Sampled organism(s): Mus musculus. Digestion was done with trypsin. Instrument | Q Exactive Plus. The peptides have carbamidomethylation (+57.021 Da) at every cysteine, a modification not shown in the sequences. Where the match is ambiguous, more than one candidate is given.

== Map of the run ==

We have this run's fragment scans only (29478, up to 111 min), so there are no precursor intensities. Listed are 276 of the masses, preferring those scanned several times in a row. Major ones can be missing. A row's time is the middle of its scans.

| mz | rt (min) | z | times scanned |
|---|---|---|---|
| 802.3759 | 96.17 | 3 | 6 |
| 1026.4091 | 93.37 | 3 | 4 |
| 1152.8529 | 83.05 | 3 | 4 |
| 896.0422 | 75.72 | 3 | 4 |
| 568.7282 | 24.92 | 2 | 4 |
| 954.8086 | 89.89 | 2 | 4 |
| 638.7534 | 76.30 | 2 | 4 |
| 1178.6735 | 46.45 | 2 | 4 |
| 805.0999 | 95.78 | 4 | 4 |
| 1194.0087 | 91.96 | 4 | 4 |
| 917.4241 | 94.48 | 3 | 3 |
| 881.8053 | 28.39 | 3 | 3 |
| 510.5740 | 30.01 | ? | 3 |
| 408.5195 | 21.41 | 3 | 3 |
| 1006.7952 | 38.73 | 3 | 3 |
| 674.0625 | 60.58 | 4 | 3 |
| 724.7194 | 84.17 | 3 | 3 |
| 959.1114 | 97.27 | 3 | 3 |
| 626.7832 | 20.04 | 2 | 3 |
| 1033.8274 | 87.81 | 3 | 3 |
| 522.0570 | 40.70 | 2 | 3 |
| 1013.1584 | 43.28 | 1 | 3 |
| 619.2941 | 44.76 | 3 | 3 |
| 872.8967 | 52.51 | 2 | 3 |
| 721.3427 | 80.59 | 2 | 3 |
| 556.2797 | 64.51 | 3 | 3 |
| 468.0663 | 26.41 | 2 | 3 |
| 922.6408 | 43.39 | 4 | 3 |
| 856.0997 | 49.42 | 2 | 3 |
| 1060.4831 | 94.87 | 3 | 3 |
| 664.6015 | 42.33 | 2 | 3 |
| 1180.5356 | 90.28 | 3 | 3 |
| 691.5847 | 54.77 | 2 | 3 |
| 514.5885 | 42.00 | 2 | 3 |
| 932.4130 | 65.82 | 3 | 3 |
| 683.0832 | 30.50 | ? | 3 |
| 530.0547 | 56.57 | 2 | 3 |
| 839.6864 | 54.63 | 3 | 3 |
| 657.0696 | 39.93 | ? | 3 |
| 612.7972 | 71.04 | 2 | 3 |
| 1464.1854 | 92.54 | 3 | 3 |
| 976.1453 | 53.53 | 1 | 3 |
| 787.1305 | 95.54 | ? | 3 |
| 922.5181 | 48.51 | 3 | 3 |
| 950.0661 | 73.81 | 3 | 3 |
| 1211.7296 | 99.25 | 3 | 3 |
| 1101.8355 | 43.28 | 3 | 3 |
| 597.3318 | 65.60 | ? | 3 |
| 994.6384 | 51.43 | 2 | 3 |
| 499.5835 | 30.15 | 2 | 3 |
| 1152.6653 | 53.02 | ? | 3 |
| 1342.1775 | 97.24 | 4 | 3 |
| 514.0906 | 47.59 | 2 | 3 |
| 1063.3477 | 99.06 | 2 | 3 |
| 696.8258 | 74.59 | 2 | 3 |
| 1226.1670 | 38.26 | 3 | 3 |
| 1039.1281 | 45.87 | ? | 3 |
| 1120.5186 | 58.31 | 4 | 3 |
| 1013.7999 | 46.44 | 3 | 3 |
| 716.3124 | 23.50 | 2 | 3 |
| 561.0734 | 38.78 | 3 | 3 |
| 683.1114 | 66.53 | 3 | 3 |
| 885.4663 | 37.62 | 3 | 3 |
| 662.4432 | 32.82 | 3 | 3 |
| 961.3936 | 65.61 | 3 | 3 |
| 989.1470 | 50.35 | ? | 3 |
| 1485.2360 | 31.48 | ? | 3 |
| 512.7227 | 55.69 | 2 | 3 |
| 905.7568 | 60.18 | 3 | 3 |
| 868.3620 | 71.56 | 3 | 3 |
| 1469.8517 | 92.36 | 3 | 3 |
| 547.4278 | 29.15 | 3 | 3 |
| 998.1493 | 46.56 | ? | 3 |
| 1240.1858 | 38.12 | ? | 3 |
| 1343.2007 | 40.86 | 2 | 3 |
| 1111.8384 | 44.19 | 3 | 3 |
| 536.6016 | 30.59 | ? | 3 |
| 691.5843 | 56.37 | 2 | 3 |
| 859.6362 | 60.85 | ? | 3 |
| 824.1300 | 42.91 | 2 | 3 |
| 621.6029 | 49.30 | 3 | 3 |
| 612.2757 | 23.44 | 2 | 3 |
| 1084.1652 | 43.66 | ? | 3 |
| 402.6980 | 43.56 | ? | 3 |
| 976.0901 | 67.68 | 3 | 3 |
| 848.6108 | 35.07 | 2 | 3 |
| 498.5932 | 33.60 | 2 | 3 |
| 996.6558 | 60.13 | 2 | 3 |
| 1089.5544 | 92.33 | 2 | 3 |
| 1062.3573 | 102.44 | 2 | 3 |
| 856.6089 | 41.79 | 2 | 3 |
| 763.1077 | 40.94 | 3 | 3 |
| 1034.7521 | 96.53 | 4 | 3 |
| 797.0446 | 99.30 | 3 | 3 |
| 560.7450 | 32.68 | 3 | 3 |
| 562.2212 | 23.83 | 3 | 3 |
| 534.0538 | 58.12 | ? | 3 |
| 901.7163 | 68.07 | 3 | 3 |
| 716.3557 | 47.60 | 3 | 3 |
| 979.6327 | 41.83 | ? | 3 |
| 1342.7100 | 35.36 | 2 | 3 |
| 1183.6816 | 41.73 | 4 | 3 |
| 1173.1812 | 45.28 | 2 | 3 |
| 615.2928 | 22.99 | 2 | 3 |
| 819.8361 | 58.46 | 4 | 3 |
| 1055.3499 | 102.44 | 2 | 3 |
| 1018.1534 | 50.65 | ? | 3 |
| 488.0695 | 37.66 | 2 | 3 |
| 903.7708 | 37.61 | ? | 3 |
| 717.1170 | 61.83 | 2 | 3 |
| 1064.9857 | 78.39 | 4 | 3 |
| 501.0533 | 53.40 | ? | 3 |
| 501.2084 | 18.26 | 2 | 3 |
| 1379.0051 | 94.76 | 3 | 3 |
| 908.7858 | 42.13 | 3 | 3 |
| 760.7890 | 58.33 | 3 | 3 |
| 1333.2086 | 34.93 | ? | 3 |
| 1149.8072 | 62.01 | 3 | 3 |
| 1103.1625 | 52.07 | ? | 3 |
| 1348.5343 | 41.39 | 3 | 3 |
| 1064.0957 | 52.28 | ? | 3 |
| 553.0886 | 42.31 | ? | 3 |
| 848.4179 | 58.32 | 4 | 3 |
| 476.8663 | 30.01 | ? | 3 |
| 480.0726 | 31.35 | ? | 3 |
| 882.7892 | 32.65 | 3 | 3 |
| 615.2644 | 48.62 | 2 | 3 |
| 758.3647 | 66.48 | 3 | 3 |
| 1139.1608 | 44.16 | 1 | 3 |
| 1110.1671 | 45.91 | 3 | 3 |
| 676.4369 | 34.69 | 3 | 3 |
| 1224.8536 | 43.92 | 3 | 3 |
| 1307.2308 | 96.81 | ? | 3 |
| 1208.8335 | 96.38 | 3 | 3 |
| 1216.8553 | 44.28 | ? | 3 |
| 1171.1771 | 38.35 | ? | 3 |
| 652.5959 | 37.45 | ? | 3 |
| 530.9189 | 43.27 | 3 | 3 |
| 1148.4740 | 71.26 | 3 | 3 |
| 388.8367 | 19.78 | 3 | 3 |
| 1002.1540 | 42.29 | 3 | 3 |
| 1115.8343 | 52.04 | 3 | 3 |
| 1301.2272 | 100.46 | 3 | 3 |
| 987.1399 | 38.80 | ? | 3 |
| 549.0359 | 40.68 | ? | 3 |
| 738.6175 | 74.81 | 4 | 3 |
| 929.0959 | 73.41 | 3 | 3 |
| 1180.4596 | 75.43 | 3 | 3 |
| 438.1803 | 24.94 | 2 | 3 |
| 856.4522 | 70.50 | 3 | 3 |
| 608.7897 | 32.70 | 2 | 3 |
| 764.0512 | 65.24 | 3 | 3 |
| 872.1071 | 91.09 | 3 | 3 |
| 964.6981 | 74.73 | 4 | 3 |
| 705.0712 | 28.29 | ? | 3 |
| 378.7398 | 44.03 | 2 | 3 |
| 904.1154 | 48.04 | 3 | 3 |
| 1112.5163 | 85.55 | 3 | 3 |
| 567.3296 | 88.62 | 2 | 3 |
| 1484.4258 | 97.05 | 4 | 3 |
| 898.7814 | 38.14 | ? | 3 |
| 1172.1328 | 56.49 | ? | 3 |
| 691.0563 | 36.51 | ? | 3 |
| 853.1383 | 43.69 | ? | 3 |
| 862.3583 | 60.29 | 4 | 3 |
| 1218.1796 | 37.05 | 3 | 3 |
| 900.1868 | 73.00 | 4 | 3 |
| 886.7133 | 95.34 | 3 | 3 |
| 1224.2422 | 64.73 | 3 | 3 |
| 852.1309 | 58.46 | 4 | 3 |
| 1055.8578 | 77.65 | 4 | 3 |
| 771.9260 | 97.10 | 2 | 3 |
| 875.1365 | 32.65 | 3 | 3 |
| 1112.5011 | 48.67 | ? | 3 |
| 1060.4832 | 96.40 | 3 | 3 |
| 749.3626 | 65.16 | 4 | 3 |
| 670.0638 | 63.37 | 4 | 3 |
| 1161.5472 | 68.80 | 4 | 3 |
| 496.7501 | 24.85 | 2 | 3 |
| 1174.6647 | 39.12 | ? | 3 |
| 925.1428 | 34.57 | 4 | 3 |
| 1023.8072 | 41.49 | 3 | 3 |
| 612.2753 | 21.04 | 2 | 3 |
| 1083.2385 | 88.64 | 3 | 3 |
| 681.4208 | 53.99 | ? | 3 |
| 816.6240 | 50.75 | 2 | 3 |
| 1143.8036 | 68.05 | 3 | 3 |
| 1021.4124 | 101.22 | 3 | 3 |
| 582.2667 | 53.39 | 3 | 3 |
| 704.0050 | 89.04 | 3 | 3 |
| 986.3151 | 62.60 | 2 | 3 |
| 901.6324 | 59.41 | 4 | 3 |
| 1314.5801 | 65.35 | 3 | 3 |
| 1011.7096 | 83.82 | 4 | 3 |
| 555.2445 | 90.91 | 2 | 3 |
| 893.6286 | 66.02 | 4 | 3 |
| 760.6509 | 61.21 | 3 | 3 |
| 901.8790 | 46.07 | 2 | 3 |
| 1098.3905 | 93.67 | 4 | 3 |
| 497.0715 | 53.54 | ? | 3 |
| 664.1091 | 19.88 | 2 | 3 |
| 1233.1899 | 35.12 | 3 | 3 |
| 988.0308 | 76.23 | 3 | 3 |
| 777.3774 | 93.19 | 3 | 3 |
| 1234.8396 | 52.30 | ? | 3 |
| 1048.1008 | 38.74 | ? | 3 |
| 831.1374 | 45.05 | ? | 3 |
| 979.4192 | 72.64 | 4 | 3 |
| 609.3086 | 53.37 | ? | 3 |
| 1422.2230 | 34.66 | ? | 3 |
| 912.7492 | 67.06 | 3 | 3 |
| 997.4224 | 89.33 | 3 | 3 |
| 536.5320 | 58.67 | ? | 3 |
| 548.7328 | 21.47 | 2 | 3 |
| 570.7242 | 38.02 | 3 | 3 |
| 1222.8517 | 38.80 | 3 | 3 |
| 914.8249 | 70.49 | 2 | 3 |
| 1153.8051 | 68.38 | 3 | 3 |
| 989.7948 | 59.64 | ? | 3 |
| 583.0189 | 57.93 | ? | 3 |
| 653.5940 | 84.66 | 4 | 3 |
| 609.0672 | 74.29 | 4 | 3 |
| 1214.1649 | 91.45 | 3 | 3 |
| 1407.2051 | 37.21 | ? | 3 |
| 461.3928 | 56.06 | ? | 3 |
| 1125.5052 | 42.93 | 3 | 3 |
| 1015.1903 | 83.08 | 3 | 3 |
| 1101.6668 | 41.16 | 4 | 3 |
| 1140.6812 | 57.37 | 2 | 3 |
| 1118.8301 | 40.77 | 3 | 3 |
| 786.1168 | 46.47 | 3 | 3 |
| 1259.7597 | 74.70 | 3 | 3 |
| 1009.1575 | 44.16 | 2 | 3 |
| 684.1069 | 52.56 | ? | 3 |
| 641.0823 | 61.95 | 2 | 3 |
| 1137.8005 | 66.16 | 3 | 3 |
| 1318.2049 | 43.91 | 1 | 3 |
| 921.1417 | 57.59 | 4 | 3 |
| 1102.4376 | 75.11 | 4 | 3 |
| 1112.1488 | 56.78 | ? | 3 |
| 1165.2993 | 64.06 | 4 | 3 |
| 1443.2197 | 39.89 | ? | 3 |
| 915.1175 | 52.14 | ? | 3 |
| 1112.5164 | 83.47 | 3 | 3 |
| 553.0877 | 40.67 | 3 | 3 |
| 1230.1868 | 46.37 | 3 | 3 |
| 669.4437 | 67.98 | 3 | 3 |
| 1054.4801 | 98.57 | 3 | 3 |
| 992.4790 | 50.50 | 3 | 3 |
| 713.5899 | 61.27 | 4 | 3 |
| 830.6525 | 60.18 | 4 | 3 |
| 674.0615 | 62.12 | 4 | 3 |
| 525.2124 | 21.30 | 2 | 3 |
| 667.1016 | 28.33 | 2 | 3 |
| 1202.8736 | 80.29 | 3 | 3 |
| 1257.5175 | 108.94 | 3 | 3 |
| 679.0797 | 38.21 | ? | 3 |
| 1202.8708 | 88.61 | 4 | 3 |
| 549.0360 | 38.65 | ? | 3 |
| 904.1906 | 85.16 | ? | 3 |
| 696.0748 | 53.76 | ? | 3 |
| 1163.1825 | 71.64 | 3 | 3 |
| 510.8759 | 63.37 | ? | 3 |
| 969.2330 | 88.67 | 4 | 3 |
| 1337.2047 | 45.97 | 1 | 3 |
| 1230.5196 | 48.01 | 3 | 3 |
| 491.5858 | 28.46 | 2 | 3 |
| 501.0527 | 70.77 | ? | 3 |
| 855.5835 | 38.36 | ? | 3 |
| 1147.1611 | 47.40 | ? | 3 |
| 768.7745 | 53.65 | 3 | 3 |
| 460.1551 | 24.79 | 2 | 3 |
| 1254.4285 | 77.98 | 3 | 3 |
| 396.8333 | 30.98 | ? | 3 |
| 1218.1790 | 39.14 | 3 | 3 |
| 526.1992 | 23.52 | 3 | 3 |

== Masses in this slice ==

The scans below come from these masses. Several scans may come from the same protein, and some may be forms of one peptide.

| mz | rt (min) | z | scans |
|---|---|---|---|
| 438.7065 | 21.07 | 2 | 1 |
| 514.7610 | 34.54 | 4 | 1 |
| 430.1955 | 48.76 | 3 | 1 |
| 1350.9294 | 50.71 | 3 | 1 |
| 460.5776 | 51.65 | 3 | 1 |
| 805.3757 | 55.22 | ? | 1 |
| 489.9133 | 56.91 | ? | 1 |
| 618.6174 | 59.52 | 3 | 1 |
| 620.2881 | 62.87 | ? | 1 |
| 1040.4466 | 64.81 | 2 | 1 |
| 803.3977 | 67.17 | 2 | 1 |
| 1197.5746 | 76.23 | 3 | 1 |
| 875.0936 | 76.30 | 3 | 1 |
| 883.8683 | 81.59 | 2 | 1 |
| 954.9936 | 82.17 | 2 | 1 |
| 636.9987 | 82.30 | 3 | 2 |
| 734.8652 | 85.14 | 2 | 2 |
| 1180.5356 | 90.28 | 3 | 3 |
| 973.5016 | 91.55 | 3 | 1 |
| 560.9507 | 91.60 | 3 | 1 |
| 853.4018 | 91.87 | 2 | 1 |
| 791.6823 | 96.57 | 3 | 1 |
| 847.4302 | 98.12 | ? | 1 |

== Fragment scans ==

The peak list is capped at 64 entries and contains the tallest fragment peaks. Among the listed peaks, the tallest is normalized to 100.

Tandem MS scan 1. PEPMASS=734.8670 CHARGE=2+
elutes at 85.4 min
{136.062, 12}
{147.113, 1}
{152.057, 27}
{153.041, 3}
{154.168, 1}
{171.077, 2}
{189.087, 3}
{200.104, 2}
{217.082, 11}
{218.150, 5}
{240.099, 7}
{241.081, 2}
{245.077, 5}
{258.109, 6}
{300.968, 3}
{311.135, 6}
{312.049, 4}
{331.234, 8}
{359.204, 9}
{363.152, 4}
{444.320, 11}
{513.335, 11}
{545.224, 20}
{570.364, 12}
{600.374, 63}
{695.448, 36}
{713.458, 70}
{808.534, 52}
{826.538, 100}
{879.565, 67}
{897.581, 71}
Fragment assignments: y8-H3PO4 = 826.538, y9-H3PO4 = 897.581, y7-H3PO4 = 713.458, y6-H3PO4 = 600.374, b5 = 545.224, y5-H3PO4 = 513.335, y4 = 444.320, b2 = 217.082, y3 = 331.234, int EQ-H2O = 240.099, int EQ = 258.109, y2 = 218.150, int DE = 245.077, a2 = 189.087, int QA = 200.104, y1 = 147.113
Proposed sequence: TDEQALLSS(ph)ILAK
ID confidence: more likely than not, 70%
Other contenders: TDEQALLS(ph)SILAK [less likely, 25%]
Source protein: Ragulator complex protein LAMTOR1 (Lamtor1, Q9CQ22)

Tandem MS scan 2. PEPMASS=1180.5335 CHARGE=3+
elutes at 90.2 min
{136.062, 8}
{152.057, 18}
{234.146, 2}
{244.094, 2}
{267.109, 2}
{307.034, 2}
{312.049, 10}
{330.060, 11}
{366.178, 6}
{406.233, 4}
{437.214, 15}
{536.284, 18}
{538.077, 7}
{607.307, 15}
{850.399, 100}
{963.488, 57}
Fragment assignments: b8 = 850.399, b9 = 963.488, b5 = 536.284, b4 = 437.214, y7 = 607.307, b3 = 366.178, y4 = 406.233, y2 = 234.146, int EN = 244.094, b2 = 267.109
Proposed sequence: (ac)-SHVAVENALGLDQQFAGLDLNSS(ph)DNQSGGSTASK
ID confidence: less likely, 35%
Other contenders: (ac)-SHVAVENALGLDQQFAGLDLNS(ph)SDNQSGGSTASK [less likely, 30%]; (ac)-SHVAVENALGLDQQFAGLDLNSSDNQS(ph)GGSTASK [less likely, 20%]
Source protein: ATP-dependent RNA helicase DDX3X (Ddx3x, Q62167)

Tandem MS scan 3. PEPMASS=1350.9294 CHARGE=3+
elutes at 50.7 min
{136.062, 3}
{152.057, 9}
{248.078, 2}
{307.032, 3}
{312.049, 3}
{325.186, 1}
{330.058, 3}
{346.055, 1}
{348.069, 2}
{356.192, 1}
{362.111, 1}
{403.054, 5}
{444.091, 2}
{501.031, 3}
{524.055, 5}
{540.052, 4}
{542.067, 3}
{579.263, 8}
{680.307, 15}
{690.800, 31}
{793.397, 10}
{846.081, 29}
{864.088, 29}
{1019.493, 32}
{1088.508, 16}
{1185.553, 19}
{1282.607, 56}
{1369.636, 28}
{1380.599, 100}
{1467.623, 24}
Fragment assignments: y12 = 1380.599, y12-H3PO4 = 1282.607, y9 = 1019.493, y12²⁺ = 690.800, y13-H3PO4 = 1369.636, y13 = 1467.623, y11-H3PO4 = 1185.553, y10-H3PO4 = 1088.508, y6 = 680.307, y7 = 793.397, y5 = 579.263, int PPS(ph) = 362.111, b3 = 356.192, int PQV = 325.186
Proposed sequence: NIQQDNSEAGTQPQVQTDGQQTSQSPPS(ph)PELTSEESK
ID confidence: highly likely, 90%
Source protein: Heat shock protein 105 kDa (Hsph1, Q61699)

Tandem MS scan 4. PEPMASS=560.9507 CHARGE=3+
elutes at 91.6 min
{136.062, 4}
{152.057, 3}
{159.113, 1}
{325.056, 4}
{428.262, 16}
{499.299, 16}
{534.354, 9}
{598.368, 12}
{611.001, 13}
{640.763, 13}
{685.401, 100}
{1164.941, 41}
Fragment assignments: y7 = 685.401, y4 = 428.262, y5 = 499.299, y6 = 598.368
Proposed sequence: S(ph)LSELCLISVAPGVR
ID confidence: about even, 45%
Other contenders: SLS(ph)ELCLISVAPGVR [about even, 45%]
Source protein: Pleckstrin homology domain-containing family G member 5 (Plekhg5, Q66T02)

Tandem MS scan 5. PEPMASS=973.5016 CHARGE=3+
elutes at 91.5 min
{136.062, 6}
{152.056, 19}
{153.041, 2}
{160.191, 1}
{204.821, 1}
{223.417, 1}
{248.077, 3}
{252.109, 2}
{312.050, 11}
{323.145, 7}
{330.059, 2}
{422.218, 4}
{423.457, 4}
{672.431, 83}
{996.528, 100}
Fragment assignments: b9 = 996.528, y6 = 672.431, b3 = 323.145, b4 = 422.218, b2 = 252.109
Proposed sequence: NHAVLTVNFPVTSLS(ph)QTDEIPTLTIK
ID confidence: less likely, 20%
Other contenders: NHAVLTVNFPVTS(ph)LSQTDEIPTLTIK [less likely, 20%]; NHAVLTVNFPVTSLSQT(ph)DEIPTLTIK [less likely, 10%]; NHAVLTVNFPVT(ph)SLSQTDEIPTLTIK [less likely, 10%]; anything else [about even, 40%]
Source protein: Nibrin (Nbn, Q9R207), if the peptide is right

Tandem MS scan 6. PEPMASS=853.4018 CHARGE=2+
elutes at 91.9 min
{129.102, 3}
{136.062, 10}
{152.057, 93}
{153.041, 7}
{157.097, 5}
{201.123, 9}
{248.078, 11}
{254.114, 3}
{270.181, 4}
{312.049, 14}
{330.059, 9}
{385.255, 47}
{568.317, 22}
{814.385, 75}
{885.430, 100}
Fragment assignments: y7 = 885.430, y6 = 814.385, y3 = 385.255, int LS = 201.123, b2 = 157.097, b3 = 270.181, a2 = 129.102
Proposed sequence: GVLSS(ph)PSLAFTT(ph)PIR
ID confidence: about even, 50%
Other contenders: GVLS(ph)SPSLAFTT(ph)PIR [less likely, 25%]; GVLSSPS(ph)LAFTT(ph)PIR [less likely, 5%]; anything else [less likely, 20%]
Source protein: Nucleoporin NUP35 (Nup35, Q8R4R6), if the peptide is right

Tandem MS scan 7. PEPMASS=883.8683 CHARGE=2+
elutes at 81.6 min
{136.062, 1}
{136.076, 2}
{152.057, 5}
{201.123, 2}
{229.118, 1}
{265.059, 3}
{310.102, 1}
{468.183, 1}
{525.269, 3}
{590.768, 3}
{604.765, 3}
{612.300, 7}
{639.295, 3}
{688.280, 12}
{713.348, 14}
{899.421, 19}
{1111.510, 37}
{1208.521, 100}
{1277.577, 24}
Fragment assignments: y10 = 1111.510, y12-H3PO4 = 1277.577, y8 = 899.421, y7 = 713.348, y12²⁺ = 688.280, y6 = 612.300, y12-H3PO4²⁺ = 639.295, y5 = 525.269, y11-H3PO4²⁺ = 590.768, int PS(ph) = 265.059, imm Y = 136.076, a2 = 201.123, b2 = 229.118
Proposed sequence: DLYPS(ph)PDWTSSSFGK
ID confidence: almost certain, 99%
Source protein: U2 small nuclear ribonucleoprotein auxiliary factor 35 kDa subunit-related protein 2 (Zrsr2, Q62377)

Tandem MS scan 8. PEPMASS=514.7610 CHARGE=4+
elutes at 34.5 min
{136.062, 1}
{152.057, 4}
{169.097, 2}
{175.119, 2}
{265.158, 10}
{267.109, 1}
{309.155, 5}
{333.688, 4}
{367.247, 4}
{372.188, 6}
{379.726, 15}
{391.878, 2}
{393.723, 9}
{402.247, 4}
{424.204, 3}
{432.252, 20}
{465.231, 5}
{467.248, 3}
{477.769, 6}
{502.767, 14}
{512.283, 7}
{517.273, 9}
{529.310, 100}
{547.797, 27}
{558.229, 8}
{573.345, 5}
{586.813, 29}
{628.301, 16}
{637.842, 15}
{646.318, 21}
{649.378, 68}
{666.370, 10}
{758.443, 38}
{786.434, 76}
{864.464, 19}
Fragment assignments: y5 = 529.310, b7 = 786.434, b6 = 649.378, a7 = 758.443, y12-H3PO4²⁺ = 586.813, b11-H3PO4²⁺ = 547.797, y4 = 432.252, y8 = 864.464, y10-H3PO4²⁺ = 502.767, y5²⁺ = 265.158, y6 = 666.370, b7²⁺ = 393.723, y5-NH3 = 512.283, b9²⁺ = 477.769, y6²⁺ = 333.688, b3 = 367.247, y12³⁺ = 424.204, y9-H3PO4²⁺ = 467.248, y1 = 175.119, int PA = 169.097
Proposed sequence: PIRPGQHPAAS(ph)PTHPGTVR
ID confidence: almost certain, 99%
Source protein: Kinesin-1 heavy chain (Kif5b, Q61768)

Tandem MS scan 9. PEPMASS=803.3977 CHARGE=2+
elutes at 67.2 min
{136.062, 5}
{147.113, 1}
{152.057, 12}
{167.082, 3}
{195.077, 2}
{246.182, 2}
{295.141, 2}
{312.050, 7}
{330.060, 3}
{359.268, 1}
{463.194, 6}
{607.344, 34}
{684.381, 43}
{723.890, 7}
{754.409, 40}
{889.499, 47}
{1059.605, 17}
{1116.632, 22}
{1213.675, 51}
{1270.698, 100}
Fragment assignments: y14 = 1270.698, y13 = 1213.675, y9 = 889.499, y15²⁺ = 684.381, p-H3PO4²⁺ = 754.409, y13²⁺ = 607.344, y12 = 1116.632, y11 = 1059.605, b4-H3PO4 = 295.141, y2 = 246.182, y3 = 359.268, y1 = 147.113
Proposed sequence: AS(ph)PGPGGLSGGESLLVK
ID confidence: almost certain, 99%
Source protein: Striatin-4 (Strn4, P58404)

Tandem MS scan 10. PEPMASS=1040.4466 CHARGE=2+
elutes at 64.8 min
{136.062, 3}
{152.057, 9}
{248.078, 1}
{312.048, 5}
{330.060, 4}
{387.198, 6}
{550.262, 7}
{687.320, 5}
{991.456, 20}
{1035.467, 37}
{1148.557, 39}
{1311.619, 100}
Fragment assignments: y10 = 1311.619, y9 = 1148.557, y8 = 1035.467, p-H3PO4²⁺ = 991.456, y4 = 550.262, y3 = 387.198, y5 = 687.320
Proposed sequence: TASES(ph)NVYLNSFHYPDR
ID confidence: less likely, 35%
Other contenders: TAS(ph)ESNVYLNSFHYPDR [less likely, 30%]; T(ph)ASESNVYLNSFHYPDR [less likely, 20%]
Source protein: Pleckstrin homology-like domain family B member 2 (Phldb2, Q8K1N2)

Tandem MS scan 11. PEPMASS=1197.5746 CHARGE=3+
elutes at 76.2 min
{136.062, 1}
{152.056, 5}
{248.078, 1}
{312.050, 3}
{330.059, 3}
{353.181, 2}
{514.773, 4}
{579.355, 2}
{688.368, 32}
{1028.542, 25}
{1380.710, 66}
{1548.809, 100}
Fragment assignments: y16 = 1548.809, y14 = 1380.710, y6 = 688.368, y10 = 1028.542, y10²⁺ = 514.773, b6-H3PO4 = 579.355, int PAPS = 353.181
Proposed sequence: SLS(ph)PVLPAAHGSAPASDPCFPAPSPAPAATPPEAFK
ID confidence: less likely, 35%
Other contenders: SLSPVLPAAHGS(ph)APASDPCFPAPSPAPAATPPEAFK [less likely, 10%]; S(ph)LSPVLPAAHGSAPASDPCFPAPSPAPAATPPEAFK [less likely, 10%]; SLSPVLPAAHGSAPAS(ph)DPCFPAPSPAPAATPPEAFK [less likely, 5%]; anything else [about even, 40%]
Source protein: Rho guanine nucleotide exchange factor 18 (Arhgef18, Q6P9R4), if the peptide is right

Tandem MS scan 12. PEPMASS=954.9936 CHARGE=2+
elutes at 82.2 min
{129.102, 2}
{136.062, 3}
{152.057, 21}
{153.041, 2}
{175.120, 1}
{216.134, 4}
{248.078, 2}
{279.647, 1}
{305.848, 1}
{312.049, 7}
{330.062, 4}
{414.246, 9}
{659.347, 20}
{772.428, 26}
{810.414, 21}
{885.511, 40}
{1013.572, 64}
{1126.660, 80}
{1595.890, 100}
Fragment assignments: y16-H3PO4 = 1595.890, y11 = 1126.660, y10 = 1013.572, y9 = 885.511, y8 = 772.428, y7 = 659.347, y4 = 414.246, b2 = 216.134, y1 = 175.120
Proposed sequence: SKS(ph)EASLLQLLSGTPAAR
ID confidence: about even, 60%
Other contenders: SKSEAS(ph)LLQLLSGTPAAR [less likely, 25%]
Source protein: Pleckstrin homology domain-containing family G member 5 (Plekhg5, Q66T02)

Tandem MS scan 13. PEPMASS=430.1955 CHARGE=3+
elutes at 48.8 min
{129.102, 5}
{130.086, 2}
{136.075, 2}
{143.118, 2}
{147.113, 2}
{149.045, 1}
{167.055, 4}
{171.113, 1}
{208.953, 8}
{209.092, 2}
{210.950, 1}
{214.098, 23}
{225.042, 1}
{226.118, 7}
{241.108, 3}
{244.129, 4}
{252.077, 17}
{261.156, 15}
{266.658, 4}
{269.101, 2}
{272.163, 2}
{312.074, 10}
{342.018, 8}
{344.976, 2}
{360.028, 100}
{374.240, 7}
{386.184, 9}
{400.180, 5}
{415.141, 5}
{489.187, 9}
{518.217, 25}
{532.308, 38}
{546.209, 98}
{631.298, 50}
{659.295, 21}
Fragment assignments: none made
Proposed sequence: unidentified

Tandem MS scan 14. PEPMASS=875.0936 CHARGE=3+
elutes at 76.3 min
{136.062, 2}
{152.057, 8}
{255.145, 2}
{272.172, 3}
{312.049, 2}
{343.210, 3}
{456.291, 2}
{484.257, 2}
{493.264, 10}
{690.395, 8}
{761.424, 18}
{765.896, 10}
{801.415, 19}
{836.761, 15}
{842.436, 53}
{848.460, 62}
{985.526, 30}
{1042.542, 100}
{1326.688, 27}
Fragment assignments: y10 = 1042.542, y8 = 848.460, p-H3PO4³⁺ = 842.436, y9 = 985.526, y13 = 1326.688, y16²⁺ = 801.415, y7 = 761.424, y9²⁺ = 493.264, y15²⁺ = 765.896, y6 = 690.395, y3 = 343.210, y2 = 272.172, y4 = 456.291, b3-H3PO4 = 255.145, y9-H2O²⁺ = 484.257
Proposed sequence: KGS(ph)LQDVDVAGFGNLGHSASFLAPR
ID confidence: almost certain, 99%
Source protein: Pleckstrin homology-like domain family B member 2 (Phldb2, Q8K1N2)

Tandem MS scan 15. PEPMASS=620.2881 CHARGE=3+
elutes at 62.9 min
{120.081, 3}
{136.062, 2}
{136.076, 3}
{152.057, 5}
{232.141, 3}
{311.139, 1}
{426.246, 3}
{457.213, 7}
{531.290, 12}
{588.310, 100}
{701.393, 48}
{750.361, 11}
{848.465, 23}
Fragment assignments: y6 = 588.310, y7 = 701.393, y8 = 848.465, y5 = 531.290, b7-H3PO4 = 750.361, b8-H3PO4²⁺ = 457.213, imm Y = 136.076, imm F = 120.081, y2 = 232.141, int YF = 311.139
Proposed sequence: NKS(ph)HDSVYFLGGLEGR
ID confidence: about even, 45%
Other contenders: NKSHDS(ph)VYFLGGLEGR [about even, 45%]
Source protein: Pleckstrin homology-like domain family B member 2 (Phldb2, Q8K1N2)

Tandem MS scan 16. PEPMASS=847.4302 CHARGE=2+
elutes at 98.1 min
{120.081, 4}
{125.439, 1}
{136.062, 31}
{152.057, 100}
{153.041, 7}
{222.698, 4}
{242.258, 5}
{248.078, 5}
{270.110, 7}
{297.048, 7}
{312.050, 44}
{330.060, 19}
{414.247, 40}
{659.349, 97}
Fragment assignments: y7 = 659.349, y4 = 414.247, b2 = 297.048, b3-H3PO4 = 270.110
Proposed sequence: S(ph)EASLLQLLSGTPAAR
ID confidence: highly likely, 85%
Other contenders: SEAS(ph)LLQLLSGTPAAR [less likely, 5%]
Source protein: Pleckstrin homology domain-containing family G member 5 (Plekhg5, Q66T02)

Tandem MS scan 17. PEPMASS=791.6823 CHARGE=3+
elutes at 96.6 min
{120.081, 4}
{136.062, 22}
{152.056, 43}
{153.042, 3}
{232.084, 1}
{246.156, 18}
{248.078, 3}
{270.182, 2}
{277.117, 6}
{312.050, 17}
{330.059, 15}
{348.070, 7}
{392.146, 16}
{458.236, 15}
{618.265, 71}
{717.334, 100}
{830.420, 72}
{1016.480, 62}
Fragment assignments: y6 = 717.334, y7 = 830.420, y5 = 618.265, y9 = 1016.480, y2 = 246.156, int FED = 392.146, y4 = 458.236, int FE = 277.117, imm F = 120.081
Proposed sequence: LQLSDEES(ph)VFEDALVCPDAR
ID confidence: about even, 50%
Other contenders: LQLS(ph)DEESVFEDALVCPDAR [about even, 40%]
Source protein: Pleckstrin homology-like domain family B member 2 (Phldb2, Q8K1N2)

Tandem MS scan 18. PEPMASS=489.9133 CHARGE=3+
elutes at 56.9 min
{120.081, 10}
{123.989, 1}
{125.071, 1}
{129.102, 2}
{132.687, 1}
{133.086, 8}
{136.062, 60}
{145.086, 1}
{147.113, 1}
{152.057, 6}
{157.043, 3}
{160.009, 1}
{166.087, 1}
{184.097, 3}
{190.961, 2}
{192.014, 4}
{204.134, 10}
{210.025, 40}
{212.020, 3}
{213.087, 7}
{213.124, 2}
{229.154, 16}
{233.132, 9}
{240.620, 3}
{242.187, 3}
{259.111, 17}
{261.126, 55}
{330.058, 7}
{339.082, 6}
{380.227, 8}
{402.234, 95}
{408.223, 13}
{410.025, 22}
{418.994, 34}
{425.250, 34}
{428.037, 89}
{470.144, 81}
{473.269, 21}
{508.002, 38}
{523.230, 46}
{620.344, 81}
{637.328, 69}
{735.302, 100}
Fragment assignments: b6 = 735.302, y4 = 402.234, y6 = 620.344, b6-H3PO4 = 637.328, b4 = 523.230, b4-H3PO4 = 425.250, y5 = 473.269, imm F = 120.081, y2 = 204.134, int PD = 213.087, b2 = 242.187, y1-H2O = 129.102, y1 = 147.113
Proposed sequence: KLS(ph)NPDIFAPTGK
ID confidence: almost certain, 99%
Source protein: Microtubule-associated serine/threonine-protein kinase 2 (Mast2, Q60592)

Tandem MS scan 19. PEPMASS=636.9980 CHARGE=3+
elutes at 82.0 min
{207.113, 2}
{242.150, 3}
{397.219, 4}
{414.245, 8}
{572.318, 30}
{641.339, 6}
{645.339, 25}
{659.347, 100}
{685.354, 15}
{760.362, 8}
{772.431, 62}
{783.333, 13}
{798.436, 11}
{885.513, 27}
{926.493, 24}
Fragment assignments: y7 = 659.347, y8 = 772.431, y6 = 572.318, y9 = 885.513, b9-H3PO4 = 926.493, b7-H3PO4 = 685.354, b7 = 783.333, b8-H3PO4 = 798.436, y4 = 414.245, y7-H2O = 641.339, y4-NH3 = 397.219, int LQ = 242.150
Proposed sequence: S(ph)KSEASLLQLLSGTPAAR
ID confidence: less likely, 35%
Other contenders: SKS(ph)EASLLQLLSGTPAAR [less likely, 35%]; SKSEAS(ph)LLQLLSGTPAAR [less likely, 15%]
Source protein: Pleckstrin homology domain-containing family G member 5 (Plekhg5, Q66T02)

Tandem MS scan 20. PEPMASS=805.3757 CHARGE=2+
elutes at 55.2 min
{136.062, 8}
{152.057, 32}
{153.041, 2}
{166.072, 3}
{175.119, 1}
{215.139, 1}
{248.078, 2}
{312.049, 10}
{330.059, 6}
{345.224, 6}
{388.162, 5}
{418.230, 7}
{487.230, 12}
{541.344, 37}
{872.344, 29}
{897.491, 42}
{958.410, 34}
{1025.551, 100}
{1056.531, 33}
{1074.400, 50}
Fragment assignments: y9 = 1025.551, y8 = 897.491, y5 = 541.344, b6-H3PO4 = 487.230, y3 = 345.224, b5-H3PO4 = 388.162, y1 = 175.119
Proposed sequence: GGGS(ph)FVQNNQPVGLR
ID confidence: highly likely, 90%
Source protein: Kinesin-1 heavy chain (Kif5b, Q61768)

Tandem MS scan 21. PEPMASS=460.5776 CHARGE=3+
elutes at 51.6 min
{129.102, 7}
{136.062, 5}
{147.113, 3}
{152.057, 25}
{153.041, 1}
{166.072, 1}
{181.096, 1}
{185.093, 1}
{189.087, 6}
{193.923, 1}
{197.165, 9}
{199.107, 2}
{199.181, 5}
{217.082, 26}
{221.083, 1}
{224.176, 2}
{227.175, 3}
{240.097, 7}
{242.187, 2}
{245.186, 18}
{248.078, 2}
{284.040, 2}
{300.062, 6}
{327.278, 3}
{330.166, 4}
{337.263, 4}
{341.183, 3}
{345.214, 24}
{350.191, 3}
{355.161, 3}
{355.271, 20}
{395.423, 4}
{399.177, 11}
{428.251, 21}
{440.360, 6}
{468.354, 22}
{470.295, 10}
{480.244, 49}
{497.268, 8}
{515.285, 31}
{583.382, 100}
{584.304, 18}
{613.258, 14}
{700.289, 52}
Fragment assignments: b5 = 583.382, y6 = 700.289, y5-H3PO4 = 515.285, y3 = 345.214, b4 = 468.354, y4-H3PO4 = 428.251, b3 = 355.271, y5 = 613.258, y7²⁺ = 399.177, y1-H2O = 129.102, a4 = 440.360, int LL-CO = 199.181, b3-H2O = 337.263, y7-H3PO4²⁺ = 350.191, y1 = 147.113, a3 = 327.278, int LL = 227.175, b2 = 242.187, int PT = 199.107, b2-H2O = 224.176, int PS = 185.093, int PT-H2O = 181.096
Proposed sequence: KLLLDPSST(ph)PTK
ID confidence: highly likely, 95%
Source protein: Ragulator complex protein LAMTOR1 (Lamtor1, Q9CQ22)

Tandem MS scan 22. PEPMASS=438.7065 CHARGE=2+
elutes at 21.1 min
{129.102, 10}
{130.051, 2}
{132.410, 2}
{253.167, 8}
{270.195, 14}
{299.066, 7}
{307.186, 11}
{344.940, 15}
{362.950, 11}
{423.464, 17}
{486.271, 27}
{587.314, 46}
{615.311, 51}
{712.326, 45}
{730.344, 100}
Fragment assignments: b5 = 615.311, a5 = 587.314, b6-NH3 = 712.326, b4 = 486.271, b2 = 270.195, b2-NH3 = 253.167, y1-H2O = 130.051
Proposed sequence: LRSEENE
ID confidence: about even, 50%
Other contenders: anything else [about even, 50%]
Source protein: Large ribosomal subunit protein eL32 (Rpl32, P62911), if the peptide is right

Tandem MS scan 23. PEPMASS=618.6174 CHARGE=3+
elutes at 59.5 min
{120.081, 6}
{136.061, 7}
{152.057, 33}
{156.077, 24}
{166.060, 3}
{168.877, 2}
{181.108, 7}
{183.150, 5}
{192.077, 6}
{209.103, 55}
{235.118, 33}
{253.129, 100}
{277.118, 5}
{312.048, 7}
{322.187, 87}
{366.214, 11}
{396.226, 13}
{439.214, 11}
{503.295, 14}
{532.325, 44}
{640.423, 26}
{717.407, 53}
Fragment assignments: y2 = 253.129, b3 = 322.187, b2 = 209.103, b7 = 717.407, b5 = 532.325, y2-H2O = 235.118, y1 = 156.077, int PLGQ = 396.226, y3 = 366.214, a2 = 181.108
Proposed sequence: AHLPLGQSNS(ph)CGSVLPH
ID confidence: about even, 40%
Other contenders: AHLPLGQSNSCGS(ph)VLPH [about even, 40%]; AHLPLGQS(ph)NSCGSVLPH [less likely, 5%]
Source protein: Pleckstrin homology-like domain family B member 2 (Phldb2, Q8K1N2)

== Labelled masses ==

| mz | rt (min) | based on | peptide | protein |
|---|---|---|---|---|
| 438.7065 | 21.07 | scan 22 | LRSEENE (uncertain) | Rpl32, if the peptide is right |
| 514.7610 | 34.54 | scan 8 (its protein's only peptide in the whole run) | PIRPGQHPAAS(ph)PTHPGTVR | Kif5b (rests on one peptide) |
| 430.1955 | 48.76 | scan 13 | no label | - |
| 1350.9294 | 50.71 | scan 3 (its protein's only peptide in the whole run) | NIQQDNSEAGTQPQVQTDGQQTSQSPPS(ph)PELTSEESK | Hsph1 (rests on one peptide) |
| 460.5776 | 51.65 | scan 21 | KLLLDPSST(ph)PTK | Lamtor1 |
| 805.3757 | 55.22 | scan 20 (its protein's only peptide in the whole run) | GGGS(ph)FVQNNQPVGLR | Kif5b (rests on one peptide) |
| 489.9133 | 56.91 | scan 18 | KLS(ph)NPDIFAPTGK | Mast2 |
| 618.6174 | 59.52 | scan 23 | AHLPLGQSNS(ph)CGSVLPH (site uncertain) | Phldb2 |
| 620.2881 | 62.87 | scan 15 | NKS(ph)HDSVYFLGGLEGR (site uncertain) | Phldb2 |
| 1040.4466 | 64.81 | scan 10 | TASES(ph)NVYLNSFHYPDR (site uncertain) | Phldb2 |
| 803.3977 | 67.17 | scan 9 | AS(ph)PGPGGLSGGESLLVK | Strn4 |
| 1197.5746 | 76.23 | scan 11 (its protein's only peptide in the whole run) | SLS(ph)PVLPAAHGSAPASDPCFPAPSPAPAATPPEAFK (only a guess) | Arhgef18, if the peptide is right (rests on one peptide) |
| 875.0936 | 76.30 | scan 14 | KGS(ph)LQDVDVAGFGNLGHSASFLAPR | Phldb2 |
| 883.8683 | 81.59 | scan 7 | DLYPS(ph)PDWTSSSFGK | Zrsr2 |
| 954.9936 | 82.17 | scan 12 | SKS(ph)EASLLQLLSGTPAAR (site uncertain) | Plekhg5 |
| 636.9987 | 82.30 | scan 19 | S(ph)KSEASLLQLLSGTPAAR (site uncertain) | Plekhg5 |
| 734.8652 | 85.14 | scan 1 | TDEQALLSS(ph)ILAK (site uncertain) | Lamtor1 |
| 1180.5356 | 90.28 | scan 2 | (ac)-SHVAVENALGLDQQFAGLDLNSS(ph)DNQSGGSTASK (site uncertain) | Ddx3x |
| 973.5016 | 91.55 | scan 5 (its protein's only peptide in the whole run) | NHAVLTVNFPVTSLS(ph)QTDEIPTLTIK (only a guess) | Nbn, if the peptide is right (rests on one peptide) |
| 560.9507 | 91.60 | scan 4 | S(ph)LSELCLISVAPGVR (site uncertain) | Plekhg5 |
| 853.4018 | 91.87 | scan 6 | GVLSS(ph)PSLAFTT(ph)PIR (only a guess) | Nup35, if the peptide is right |
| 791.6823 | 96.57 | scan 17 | LQLSDEES(ph)VFEDALVCPDAR (site uncertain) | Phldb2 |
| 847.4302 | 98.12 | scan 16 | S(ph)EASLLQLLSGTPAAR (site uncertain) | Plekhg5 |

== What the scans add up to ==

- Scans 1 and 21: 2 peptides of Ragulator complex protein LAMTOR1 (Lamtor1, Q9CQ22). These scans cover residues 20-31 and 48-60 of its 161 residues.
- Scans 4, 12, 16 and 19: 3 peptides of Pleckstrin homology domain-containing family G member 5 (Plekhg5, Q66T02). These scans cover residues 936-953 and 962-976 of its 1073 residues.
- Scans 8 and 20: 2 peptides of Kinesin-1 heavy chain (Kif5b, Q61768). These scans cover residues 923-956 of its 963 residues.
- Scans 10, 14, 15, 17 and 23: 5 peptides of Pleckstrin homology-like domain family B member 2 (Phldb2, Q8K1N2). These scans cover residues 154-169, 483-502, 508-532, 921-937 and 974-990 of its 1249 residues.